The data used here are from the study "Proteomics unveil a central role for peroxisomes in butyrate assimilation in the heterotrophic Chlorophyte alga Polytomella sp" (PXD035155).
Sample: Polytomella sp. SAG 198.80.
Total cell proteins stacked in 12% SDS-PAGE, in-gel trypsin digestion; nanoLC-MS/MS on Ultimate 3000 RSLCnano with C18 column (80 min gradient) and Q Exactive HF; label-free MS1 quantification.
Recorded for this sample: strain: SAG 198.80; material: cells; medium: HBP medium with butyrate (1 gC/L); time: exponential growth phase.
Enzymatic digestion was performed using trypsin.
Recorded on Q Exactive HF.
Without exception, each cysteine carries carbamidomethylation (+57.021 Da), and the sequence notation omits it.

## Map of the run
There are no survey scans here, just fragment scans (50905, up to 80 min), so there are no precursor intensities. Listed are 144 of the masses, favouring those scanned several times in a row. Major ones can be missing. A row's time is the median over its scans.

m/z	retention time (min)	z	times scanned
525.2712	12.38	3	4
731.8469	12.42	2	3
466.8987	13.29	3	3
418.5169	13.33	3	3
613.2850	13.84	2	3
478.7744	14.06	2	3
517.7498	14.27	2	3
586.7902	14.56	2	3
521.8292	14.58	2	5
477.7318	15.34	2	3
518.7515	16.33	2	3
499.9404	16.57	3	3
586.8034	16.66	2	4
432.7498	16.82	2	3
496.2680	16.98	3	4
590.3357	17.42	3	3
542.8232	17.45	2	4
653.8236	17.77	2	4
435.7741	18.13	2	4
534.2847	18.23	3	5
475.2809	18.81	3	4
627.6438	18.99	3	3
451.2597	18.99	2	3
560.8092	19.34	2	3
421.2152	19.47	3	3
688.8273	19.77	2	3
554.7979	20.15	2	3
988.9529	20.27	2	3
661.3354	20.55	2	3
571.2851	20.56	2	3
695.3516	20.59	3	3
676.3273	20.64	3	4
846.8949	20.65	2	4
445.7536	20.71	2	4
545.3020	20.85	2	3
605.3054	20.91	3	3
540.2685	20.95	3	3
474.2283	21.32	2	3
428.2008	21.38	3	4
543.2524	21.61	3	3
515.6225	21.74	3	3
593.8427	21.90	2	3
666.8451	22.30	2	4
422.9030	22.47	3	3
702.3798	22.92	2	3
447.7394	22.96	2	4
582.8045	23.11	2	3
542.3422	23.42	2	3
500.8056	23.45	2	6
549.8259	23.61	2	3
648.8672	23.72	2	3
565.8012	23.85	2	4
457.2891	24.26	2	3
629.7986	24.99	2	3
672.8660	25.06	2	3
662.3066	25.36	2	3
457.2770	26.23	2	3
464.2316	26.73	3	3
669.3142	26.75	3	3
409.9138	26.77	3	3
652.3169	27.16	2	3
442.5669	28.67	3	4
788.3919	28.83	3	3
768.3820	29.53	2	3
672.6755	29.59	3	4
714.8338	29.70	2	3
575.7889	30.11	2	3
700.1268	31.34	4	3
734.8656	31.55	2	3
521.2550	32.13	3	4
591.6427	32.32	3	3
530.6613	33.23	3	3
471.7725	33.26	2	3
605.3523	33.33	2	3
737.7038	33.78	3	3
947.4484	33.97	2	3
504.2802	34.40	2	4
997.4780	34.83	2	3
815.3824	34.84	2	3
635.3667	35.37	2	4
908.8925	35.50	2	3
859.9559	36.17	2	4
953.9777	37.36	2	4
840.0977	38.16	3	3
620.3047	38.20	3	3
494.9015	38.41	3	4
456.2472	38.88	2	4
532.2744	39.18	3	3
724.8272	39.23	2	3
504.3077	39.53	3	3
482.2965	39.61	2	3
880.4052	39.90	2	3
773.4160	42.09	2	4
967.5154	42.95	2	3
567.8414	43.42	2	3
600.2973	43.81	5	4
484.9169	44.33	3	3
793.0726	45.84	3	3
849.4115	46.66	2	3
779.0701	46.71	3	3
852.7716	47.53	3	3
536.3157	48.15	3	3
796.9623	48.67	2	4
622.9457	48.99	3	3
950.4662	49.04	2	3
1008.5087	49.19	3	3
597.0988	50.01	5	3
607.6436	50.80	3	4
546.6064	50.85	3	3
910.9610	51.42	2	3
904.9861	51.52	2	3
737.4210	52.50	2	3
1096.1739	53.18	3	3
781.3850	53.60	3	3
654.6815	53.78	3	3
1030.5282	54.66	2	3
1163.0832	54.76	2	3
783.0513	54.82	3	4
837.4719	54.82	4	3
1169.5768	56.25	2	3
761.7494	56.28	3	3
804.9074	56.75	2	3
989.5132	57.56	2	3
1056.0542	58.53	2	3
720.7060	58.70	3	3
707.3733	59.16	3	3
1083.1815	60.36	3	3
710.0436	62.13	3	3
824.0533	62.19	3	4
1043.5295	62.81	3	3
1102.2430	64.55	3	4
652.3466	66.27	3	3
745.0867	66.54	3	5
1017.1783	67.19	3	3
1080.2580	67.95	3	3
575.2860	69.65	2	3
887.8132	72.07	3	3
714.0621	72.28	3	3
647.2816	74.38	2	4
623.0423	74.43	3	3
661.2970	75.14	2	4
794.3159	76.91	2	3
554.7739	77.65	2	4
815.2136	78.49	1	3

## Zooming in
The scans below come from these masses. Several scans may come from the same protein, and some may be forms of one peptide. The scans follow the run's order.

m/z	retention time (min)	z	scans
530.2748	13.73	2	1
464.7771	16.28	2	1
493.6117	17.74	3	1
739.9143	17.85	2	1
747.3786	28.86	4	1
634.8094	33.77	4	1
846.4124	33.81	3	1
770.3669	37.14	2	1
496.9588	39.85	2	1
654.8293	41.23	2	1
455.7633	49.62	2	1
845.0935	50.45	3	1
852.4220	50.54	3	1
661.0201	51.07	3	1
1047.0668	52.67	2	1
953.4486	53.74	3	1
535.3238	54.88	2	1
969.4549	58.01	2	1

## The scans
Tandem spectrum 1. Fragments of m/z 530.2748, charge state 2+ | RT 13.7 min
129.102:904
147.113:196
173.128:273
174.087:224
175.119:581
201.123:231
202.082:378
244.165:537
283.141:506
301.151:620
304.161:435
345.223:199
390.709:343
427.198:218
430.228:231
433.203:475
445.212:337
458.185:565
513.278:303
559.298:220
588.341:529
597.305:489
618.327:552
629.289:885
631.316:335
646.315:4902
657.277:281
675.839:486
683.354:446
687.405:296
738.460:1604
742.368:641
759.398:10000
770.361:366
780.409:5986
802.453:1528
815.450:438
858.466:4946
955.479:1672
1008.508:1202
Ions assigned:
a(2) 174.09
y(1) 175.12
b(2) 202.08
b(3)-H2O 283.14
b(3) 301.15
y(2) 304.16
y(3) 433.20
y(5)-NH3 629.29
y(5) 646.32
y(6)-NH3 742.37
y(6) 759.40
y(7) 858.47
ID: NSVINVEER
Assignment confidence: very strong, 99%
From: Peptidase M41 domain-containing protein (PPAR00522_LOCUS12544, A0A7S0V718, Polytomella parva)

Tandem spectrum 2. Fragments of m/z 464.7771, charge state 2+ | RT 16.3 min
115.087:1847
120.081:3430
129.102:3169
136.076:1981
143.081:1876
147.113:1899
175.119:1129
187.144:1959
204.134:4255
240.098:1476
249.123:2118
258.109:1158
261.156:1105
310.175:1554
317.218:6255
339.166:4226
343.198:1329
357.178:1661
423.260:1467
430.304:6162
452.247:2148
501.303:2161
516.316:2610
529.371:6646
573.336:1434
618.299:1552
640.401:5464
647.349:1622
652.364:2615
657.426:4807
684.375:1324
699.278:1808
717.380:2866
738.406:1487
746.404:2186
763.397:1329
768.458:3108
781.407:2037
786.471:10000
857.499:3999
Ions assigned:
a(2) 115.09
y(1)-H2O 129.10
b(2) 143.08
y(1) 147.11
y(2) 204.13
internal EQ-H2O 240.10
internal EQ 258.11
y(3) 317.22
internal EQV-H2O 339.17
internal EQV 357.18
y(4) 430.30
y(5) 529.37
y(6)-NH3 640.40
y(6) 657.43
y(7)-H2O 768.46
y(7) 786.47
ID: AAEQVLLGK
Assignment confidence: very strong, 99%
From: Peptidase M41 domain-containing protein (PPAR00522_LOCUS12544, A0A7S0V718, Polytomella parva)

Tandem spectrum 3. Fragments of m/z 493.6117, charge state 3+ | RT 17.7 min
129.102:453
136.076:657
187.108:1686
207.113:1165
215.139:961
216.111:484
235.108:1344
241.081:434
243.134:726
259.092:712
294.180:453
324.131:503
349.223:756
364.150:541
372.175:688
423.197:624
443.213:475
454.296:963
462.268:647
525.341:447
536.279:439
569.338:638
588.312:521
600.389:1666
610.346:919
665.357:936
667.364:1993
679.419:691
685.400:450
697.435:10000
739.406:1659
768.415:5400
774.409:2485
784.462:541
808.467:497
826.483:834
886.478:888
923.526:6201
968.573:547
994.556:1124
Ions assigned:
y(1)-H2O 129.10
a(2) 215.14
internal EE-H2O 241.08
b(2) 243.13
internal EE 259.09
y(6)^2 349.22
b(3) 372.18
internal EEIA 443.21
y(8)^2 462.27
y(5) 600.39
y(11)-NH3^2 610.35
y(6)-H2O 679.42
y(6) 697.44
y(7)-H2O 808.47
y(7) 826.48
y(8) 923.53
y(9) 994.56
ID: LEEIAPEPSLRPK
Assignment confidence: very strong, 99%
From: GST C-terminal domain-containing protein (PPAR00522_LOCUS1047, A0A7S0UPD7, Polytomella parva)

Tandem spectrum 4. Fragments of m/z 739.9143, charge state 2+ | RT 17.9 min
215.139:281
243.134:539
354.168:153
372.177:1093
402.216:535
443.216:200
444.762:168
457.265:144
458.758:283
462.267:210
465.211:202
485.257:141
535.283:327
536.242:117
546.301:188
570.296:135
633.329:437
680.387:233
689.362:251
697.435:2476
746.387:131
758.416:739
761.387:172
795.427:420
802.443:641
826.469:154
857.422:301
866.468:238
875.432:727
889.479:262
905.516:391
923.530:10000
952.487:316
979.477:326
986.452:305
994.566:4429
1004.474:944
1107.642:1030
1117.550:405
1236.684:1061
The same neutral mass as scan 3, in a different charge state and at about the same time. The peaks in common include scan 3's b(2), b(3), y(6), y(7), y(8), y(8)^2 and y(9).
Ions assigned:
a(2) 215.14
b(2) 243.13
b(3)-H2O 354.17
b(3) 372.18
a(4) 457.27
y(8)^2 462.27
b(4) 485.26
y(6) 697.44
y(7) 826.47
y(8)-H2O 905.52
y(8) 923.53
y(9) 994.57
y(10) 1107.64
y(11) 1236.68
ID: LEEIAPEPSLRPK
Assignment confidence: very strong, 99%
From: GST C-terminal domain-containing protein (PPAR00522_LOCUS1047, A0A7S0UPD7, Polytomella parva)

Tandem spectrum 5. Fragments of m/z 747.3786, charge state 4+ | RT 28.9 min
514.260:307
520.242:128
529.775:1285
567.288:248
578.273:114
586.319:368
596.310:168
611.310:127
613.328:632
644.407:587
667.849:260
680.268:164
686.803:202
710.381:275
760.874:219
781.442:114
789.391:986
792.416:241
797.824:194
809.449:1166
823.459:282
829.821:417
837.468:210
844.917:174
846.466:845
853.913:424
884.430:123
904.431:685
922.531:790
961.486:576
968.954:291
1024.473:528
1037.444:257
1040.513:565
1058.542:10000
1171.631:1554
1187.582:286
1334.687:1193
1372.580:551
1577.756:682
Ions assigned:
b(5) 514.26
y(9)^2 529.78
y(10)^2 586.32
b(6) 613.33
y(5) 644.41
y(11)^2 667.85
b(7) 710.38
y(13)^2 760.87
y(14)^2 789.39
b(8)-NH3 792.42
b(8) 809.45
y(15)-H2O^2 844.92
y(7) 846.47
y(15)^2 853.91
y(16)^2 904.43
b(9) 922.53
y(8) 961.49
y(17)^2 968.95
y(18)-NH3^2 1024.47
y(9) 1058.54
y(10) 1171.63
y(21)^2 1187.58
y(11) 1334.69
ID: VNDGKVPVIQETEGGEYLPDSDKIVER
Assignment confidence: very strong, 99%
From: GST C-terminal domain-containing protein (PPAR00522_LOCUS1047, A0A7S0UPD7, Polytomella parva)

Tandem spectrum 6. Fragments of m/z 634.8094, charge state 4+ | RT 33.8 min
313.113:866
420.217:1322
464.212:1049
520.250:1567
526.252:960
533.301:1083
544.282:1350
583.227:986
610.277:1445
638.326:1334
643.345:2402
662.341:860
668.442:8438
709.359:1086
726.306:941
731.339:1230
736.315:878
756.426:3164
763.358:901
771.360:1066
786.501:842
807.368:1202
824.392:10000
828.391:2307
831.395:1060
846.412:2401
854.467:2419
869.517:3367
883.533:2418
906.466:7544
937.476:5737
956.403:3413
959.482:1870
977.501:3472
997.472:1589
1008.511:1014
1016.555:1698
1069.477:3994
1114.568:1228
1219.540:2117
Ions assigned:
y(4) 420.22
b(5)-H2O 520.25
y(5) 533.30
y(6) 662.34
b(15)-H2O^2 771.36
b(16)-NH3^2 807.37
y(15)-NH3^2 828.39
b(9)-H2O 846.41
y(8) 906.47
b(10)-H2O 959.48
b(10) 977.50
y(10) 1114.57
ID: EATVHPASALADMQHAPFEISTGR
Assignment confidence: strong, 90%
From: Uncharacterized protein (PPAR00522_LOCUS9588, A0A7S0UW67, Polytomella parva)

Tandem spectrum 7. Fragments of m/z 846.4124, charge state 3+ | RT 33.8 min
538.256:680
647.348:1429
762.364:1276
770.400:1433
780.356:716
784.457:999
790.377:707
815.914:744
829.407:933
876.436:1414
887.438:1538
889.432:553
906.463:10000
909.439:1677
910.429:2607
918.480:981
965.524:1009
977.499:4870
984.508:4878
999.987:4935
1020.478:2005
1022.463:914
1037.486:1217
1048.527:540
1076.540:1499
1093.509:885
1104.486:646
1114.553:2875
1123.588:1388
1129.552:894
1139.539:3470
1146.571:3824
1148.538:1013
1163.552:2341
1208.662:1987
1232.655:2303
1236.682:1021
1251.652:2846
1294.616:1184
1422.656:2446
Ions assigned:
b(5) 538.26
b(15)^2 780.36
y(8)-NH3 889.43
y(8) 906.46
b(10) 977.50
y(19)^2 999.99
b(11) 1048.53
b(21)-H2O^2 1093.51
y(10) 1114.55
b(12) 1163.55
b(13) 1294.62
b(14) 1422.66
ID: EATVHPASALADMQHAPFEISTGR via the M+1 peak
Assignment confidence: strong, 90%
From: Uncharacterized protein (PPAR00522_LOCUS9588, A0A7S0UW67, Polytomella parva)

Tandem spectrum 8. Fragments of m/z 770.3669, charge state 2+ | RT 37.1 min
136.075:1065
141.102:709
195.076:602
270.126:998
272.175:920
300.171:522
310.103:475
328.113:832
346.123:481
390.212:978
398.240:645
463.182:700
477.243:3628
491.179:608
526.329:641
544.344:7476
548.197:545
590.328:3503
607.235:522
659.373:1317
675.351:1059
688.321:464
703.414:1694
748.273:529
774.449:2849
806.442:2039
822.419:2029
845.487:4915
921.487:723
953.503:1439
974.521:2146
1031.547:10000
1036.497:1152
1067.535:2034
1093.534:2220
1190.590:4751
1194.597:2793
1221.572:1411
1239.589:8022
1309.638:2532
Ions assigned:
Y immonium 136.08
b(3)-H2O 328.11
b(3) 346.12
y(3) 390.21
y(4) 477.24
b(4)-H2O 491.18
b(5)-H2O 548.20
y(5) 590.33
y(6) 703.41
b(7)-H2O 748.27
y(7) 774.45
y(8) 845.49
y(9) 974.52
y(10) 1031.55
y(12) 1309.64
ID: ETDYGEAAIISGWK
Assignment confidence: very strong, 99%
From: GST C-terminal domain-containing protein (PPAR00522_LOCUS1047, A0A7S0UPD7, Polytomella parva)
Likely also present: EAFPGDVFYLHSR (2+, m/z 769.38): y(5) 675.35, y(6) 822.42, y(7) 921.49, y(9) 1093.53, y(10) 1190.59

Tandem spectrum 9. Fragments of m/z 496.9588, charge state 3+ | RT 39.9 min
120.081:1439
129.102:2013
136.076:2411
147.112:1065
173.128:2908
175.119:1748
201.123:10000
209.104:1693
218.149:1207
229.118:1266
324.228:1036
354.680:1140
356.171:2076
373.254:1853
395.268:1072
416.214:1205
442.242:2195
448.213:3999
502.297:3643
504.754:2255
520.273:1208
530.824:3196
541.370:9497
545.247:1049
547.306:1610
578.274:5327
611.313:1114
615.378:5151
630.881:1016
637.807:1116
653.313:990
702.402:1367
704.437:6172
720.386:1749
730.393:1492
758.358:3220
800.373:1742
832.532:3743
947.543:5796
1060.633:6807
Ions assigned:
y(1)-H2O 129.10
Y immonium 136.08
y(1) 147.11
a(2) 201.12
y(2) 218.15
b(2) 229.12
internal PLL 324.23
internal LDKY 520.27
y(9)^2 530.82
y(5) 541.37
y(11)^2 630.88
y(6) 704.44
y(7) 832.53
y(9) 1060.63
ID: DITVLDKYPLLAK
Assignment confidence: very strong, 99%
From: GST C-terminal domain-containing protein (PPAR00522_LOCUS1047, A0A7S0UPD7, Polytomella parva)

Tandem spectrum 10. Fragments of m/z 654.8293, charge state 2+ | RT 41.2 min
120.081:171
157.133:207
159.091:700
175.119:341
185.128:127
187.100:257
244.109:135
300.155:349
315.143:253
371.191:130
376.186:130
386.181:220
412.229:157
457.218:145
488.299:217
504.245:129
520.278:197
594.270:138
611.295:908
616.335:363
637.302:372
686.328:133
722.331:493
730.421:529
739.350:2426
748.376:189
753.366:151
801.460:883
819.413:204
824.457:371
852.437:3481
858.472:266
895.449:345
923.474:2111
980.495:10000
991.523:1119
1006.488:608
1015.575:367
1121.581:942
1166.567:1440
Ions assigned:
internal AI-CO 157.13
W immonium 159.09
y(1) 175.12
internal AI 185.13
internal WG 244.11
internal AWG 315.14
b(4) 386.18
b(5) 457.22
y(4)-NH3 594.27
y(4) 611.30
y(5)-NH3 722.33
y(5) 739.35
y(6) 852.44
y(7) 923.47
y(8) 980.50
y(9) 1166.57
ID: AAWGAIQCYLR
Assignment confidence: very strong, 99%
From: Uncharacterized protein (PPAR00522_LOCUS9588, A0A7S0UW67, Polytomella parva)

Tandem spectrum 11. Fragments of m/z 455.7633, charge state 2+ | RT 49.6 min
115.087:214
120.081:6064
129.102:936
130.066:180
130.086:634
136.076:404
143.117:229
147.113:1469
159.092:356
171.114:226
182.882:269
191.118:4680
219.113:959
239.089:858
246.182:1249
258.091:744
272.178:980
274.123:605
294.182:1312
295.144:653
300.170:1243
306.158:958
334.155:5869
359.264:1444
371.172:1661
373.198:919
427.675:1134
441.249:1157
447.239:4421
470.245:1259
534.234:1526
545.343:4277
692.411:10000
Ions assigned:
F immonium 120.08
y(1)-H2O 129.10
y(1)-NH3 130.09
y(1) 147.11
W immonium 159.09
a(2) 191.12
b(2) 219.11
y(2) 246.18
internal WL-CO 272.18
internal FF 295.14
internal WL 300.17
internal FW-CO 306.16
internal FW 334.16
y(3) 359.26
internal FWL 447.24
y(4) 545.34
y(5) 692.41
ID: AFFWLVK
Assignment confidence: very strong, 99%
From: Phosphatidate cytidylyltransferase (PPAR00522_LOCUS20551, A0A7S0VIE3, Polytomella parva)

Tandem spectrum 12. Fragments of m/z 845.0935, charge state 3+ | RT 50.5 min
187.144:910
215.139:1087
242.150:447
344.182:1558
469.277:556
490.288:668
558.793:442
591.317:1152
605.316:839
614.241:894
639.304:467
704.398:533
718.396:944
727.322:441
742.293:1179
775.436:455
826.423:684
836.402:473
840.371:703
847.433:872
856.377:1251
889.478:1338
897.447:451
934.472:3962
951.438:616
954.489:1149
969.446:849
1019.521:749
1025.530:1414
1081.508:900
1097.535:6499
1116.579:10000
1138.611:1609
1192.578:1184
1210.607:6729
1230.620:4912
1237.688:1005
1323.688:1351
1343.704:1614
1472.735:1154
Ions assigned:
b(3) 242.15
internal TLE 344.18
b(5) 469.28
y(4) 490.29
y(5) 605.32
internal PSEAND 614.24
y(6) 718.40
y(7) 847.43
y(8) 934.47
y(19)-NH3^2 1081.51
y(9) 1097.54
y(10) 1210.61
y(11) 1323.69
ID: AAVLNPSEANDQILYSELDTLEK
Assignment confidence: strong, 90%
From: GST C-terminal domain-containing protein (PPAR00522_LOCUS1047, A0A7S0UPD7, Polytomella parva)

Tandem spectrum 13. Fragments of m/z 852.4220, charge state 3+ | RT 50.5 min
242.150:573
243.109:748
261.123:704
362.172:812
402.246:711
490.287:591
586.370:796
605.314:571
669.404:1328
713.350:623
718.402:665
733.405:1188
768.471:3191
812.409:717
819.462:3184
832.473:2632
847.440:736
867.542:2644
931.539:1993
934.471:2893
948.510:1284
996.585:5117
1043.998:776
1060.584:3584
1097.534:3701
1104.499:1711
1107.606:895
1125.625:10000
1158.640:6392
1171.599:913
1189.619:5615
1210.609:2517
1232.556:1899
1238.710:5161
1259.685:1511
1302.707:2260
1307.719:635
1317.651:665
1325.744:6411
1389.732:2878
Compared with scan 12, the neutral mass is about 21.99 Da heavier. Recurring here: that scan's b(3), y(4), y(5), y(6), y(7), y(8), y(9) and y(10).
Ions assigned:
b(3) 242.15
y(4) 490.29
y(5) 605.31
y(6) 718.40
y(7) 847.44
y(8) 934.47
y(18)^2 1044.00
y(9) 1097.53
b(11) 1104.50
y(10) 1210.61
b(12) 1232.56
ID: AAVLNPSEANDQILYSELDTLEK + a sodium ion in place of a proton (+21.982 Da) (site open)
Assignment confidence: strong, 90%
From: GST C-terminal domain-containing protein (PPAR00522_LOCUS1047, A0A7S0UPD7, Polytomella parva)

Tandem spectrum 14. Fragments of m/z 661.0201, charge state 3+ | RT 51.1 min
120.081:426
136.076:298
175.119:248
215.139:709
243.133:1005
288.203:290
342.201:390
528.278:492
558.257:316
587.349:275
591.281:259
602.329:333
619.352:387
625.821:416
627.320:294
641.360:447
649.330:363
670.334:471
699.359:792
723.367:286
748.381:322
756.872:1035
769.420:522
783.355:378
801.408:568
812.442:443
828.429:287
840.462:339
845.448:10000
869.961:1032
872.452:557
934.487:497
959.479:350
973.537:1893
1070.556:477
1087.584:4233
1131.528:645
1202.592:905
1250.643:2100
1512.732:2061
Ions assigned:
F immonium 120.08
Y immonium 136.08
y(1) 175.12
a(2) 215.14
b(2) 243.13
y(2) 288.20
internal LID 342.20
y(4)-NH3 602.33
y(4) 619.35
y(9)^2 625.82
y(10)^2 699.36
y(5) 748.38
y(11)^2 756.87
y(6)-NH3 828.43
y(6) 845.45
y(13)^2 869.96
y(14)^2 934.49
y(7) 973.54
y(8)-NH3 1070.56
y(8) 1087.58
y(9) 1250.64
y(11) 1512.73
ID: LELIDFYNKPEW(diox)LIR
Assignment confidence: strong, 90%
From: GST C-terminal domain-containing protein (PPAR00522_LOCUS1047, A0A7S0UPD7, Polytomella parva)

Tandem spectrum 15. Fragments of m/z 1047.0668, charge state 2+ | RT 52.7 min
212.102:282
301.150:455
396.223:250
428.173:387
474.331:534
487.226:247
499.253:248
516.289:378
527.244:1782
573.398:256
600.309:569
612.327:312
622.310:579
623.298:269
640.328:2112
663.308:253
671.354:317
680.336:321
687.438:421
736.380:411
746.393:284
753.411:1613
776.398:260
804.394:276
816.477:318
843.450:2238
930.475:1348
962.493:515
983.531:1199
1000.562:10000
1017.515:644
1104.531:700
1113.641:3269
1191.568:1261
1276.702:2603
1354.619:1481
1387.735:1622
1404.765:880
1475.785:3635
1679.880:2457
Ions assigned:
b(3)-H2O 212.10
b(4) 301.15
b(5)-H2O 396.22
internal PSEN 428.17
y(4) 474.33
internal PSENV 527.24
y(5) 573.40
b(7)-H2O 600.31
internal PSENVL 640.33
b(8)-H2O 671.35
y(6) 687.44
y(7) 816.48
y(9)-NH3 983.53
y(9) 1000.56
y(10) 1113.64
y(11) 1276.70
y(12)-NH3 1387.74
y(12) 1404.77
y(13) 1475.79
y(15) 1679.88
ID: GTAALGFAQYLPSENVLITK
Assignment confidence: very strong, 99%
From: Peptidase M41 domain-containing protein (PPAR00522_LOCUS12544, A0A7S0V718, Polytomella parva)

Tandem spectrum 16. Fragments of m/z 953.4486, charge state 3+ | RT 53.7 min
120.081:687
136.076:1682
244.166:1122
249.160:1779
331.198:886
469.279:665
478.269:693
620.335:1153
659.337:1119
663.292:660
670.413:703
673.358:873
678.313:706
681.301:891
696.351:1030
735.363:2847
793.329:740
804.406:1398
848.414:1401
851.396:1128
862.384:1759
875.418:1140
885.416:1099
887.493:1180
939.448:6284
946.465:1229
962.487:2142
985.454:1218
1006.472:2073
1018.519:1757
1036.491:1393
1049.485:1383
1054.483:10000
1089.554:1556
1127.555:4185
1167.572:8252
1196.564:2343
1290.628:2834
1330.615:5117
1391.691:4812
Ions assigned:
F immonium 120.08
Y immonium 136.08
y(2) 244.17
a(2) 249.16
y(3) 331.20
y(4) 478.27
y(6) 620.34
b(6) 678.31
y(7) 735.36
b(7) 793.33
y(9) 939.45
y(10)-H2O 1036.49
b(10) 1049.49
y(10) 1054.48
y(11) 1167.57
b(11) 1196.56
y(12) 1330.62
ID: YLSENADKGAFFGGAYLDGFDAAFSPK
Assignment confidence: very strong, 99%
From: GST C-terminal domain-containing protein (PPAR00522_LOCUS1047, A0A7S0UPD7, Polytomella parva)

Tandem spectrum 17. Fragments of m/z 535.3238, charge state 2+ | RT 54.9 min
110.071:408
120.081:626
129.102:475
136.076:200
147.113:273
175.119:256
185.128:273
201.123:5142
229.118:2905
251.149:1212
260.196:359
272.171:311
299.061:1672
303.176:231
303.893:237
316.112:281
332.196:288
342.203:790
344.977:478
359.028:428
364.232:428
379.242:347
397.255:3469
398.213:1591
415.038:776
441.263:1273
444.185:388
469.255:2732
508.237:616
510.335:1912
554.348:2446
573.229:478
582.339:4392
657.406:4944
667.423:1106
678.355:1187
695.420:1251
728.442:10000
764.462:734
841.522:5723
Ions assigned:
H immonium 110.07
F immonium 120.08
y(1)-H2O 129.10
y(1) 147.11
internal LA 185.13
a(2) 201.12
b(2) 229.12
internal LH 251.15
y(2) 260.20
internal LAF 332.20
b(3) 342.20
internal LHL 364.23
y(3)-H2O 379.24
y(3) 397.26
internal AFLH 469.26
y(4) 510.34
y(5) 657.41
y(6) 728.44
y(7) 841.52
ID: DLLAFLHLK
Assignment confidence: very strong, 99%
From: Uncharacterized protein (PPAR00522_LOCUS9588, A0A7S0UW67, Polytomella parva)

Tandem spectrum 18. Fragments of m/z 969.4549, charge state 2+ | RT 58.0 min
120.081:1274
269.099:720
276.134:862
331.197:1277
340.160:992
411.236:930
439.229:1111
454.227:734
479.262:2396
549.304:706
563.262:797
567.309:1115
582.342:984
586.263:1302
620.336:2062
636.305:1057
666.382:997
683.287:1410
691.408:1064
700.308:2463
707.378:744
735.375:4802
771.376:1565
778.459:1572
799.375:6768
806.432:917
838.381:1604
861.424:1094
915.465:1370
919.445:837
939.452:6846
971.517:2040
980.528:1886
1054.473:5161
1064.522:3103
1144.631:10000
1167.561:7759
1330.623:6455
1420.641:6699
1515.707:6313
Against scan 16, the neutral mass is about 920.43 Da lighter. Recurring here: that scan's y(3), y(6), y(7), y(9), y(10), y(11) and y(12). Moved by the same mass: scan 16's b(11) to 276.13 (b(3) here).
Ions assigned:
F immonium 120.08
b(3) 276.13
y(3) 331.20
y(5) 549.30
y(6) 620.34
y(7) 735.38
y(9) 939.45
y(10) 1054.47
y(11) 1167.56
y(12) 1330.62
y(15) 1515.71
ID: GAFFGGAYLDGFDAAFSPK
Assignment confidence: very strong, 99%
From: GST C-terminal domain-containing protein (PPAR00522_LOCUS1047, A0A7S0UPD7, Polytomella parva)

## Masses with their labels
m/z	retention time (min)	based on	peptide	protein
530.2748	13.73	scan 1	NSVINVEER	Peptidase M41 domain-containing protein (A0A7S0V718)
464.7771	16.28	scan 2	AAEQVLLGK	Peptidase M41 domain-containing protein (A0A7S0V718)
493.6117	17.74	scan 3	LEEIAPEPSLRPK	GST C-terminal domain-containing protein (A0A7S0UPD7)
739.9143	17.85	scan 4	LEEIAPEPSLRPK	GST C-terminal domain-containing protein (A0A7S0UPD7)
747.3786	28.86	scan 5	VNDGKVPVIQETEGGEYLPDSDKIVER	GST C-terminal domain-containing protein (A0A7S0UPD7)
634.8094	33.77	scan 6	EATVHPASALADMQHAPFEISTGR	Uncharacterized protein (A0A7S0UW67)
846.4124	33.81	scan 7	EATVHPASALADMQHAPFEISTGR via the M+1 peak	Uncharacterized protein (A0A7S0UW67)
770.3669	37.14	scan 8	ETDYGEAAIISGWK	GST C-terminal domain-containing protein (A0A7S0UPD7)
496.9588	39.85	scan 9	DITVLDKYPLLAK	GST C-terminal domain-containing protein (A0A7S0UPD7)
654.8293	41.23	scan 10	AAWGAIQCYLR	Uncharacterized protein (A0A7S0UW67)
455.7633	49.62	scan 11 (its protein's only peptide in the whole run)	AFFWLVK	Phosphatidate cytidylyltransferase (A0A7S0VIE3) (rests on one peptide)
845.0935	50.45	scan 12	AAVLNPSEANDQILYSELDTLEK	GST C-terminal domain-containing protein (A0A7S0UPD7)
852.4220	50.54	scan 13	AAVLNPSEANDQILYSELDTLEK, carrying a sodium ion in place of a proton (+21.982 Da) at an undetermined site	GST C-terminal domain-containing protein (A0A7S0UPD7)
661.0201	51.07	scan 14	LELIDFYNKPEW(diox)LIR	GST C-terminal domain-containing protein (A0A7S0UPD7)
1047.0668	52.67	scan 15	GTAALGFAQYLPSENVLITK	Peptidase M41 domain-containing protein (A0A7S0V718)
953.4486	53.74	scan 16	YLSENADKGAFFGGAYLDGFDAAFSPK	GST C-terminal domain-containing protein (A0A7S0UPD7)
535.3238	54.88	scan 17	DLLAFLHLK	Uncharacterized protein (A0A7S0UW67)
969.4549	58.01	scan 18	GAFFGGAYLDGFDAAFSPK	GST C-terminal domain-containing protein (A0A7S0UPD7)

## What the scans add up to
- Scans 1, 2 and 15: 3 peptides of Peptidase M41 domain-containing protein (PPAR00522_LOCUS12544, A0A7S0V718, Polytomella parva). These scans cover residues 14-22, 54-73 and 88-96 of its 115 residues.
- Scans 3, 4, 5, 8, 9, 12, 13, 14, 16 and 18: 8 peptides of GST C-terminal domain-containing protein (PPAR00522_LOCUS1047, A0A7S0UPD7, Polytomella parva). These scans cover residues 77-131, 146-195, 208-220 and 233-246 of its 257 residues.
- Scans 6, 7, 10 and 17: 3 peptides of Uncharacterized protein (PPAR00522_LOCUS9588, A0A7S0UW67, Polytomella parva). These scans cover residues 267-275, 603-626 and 690-700 of its 746 residues.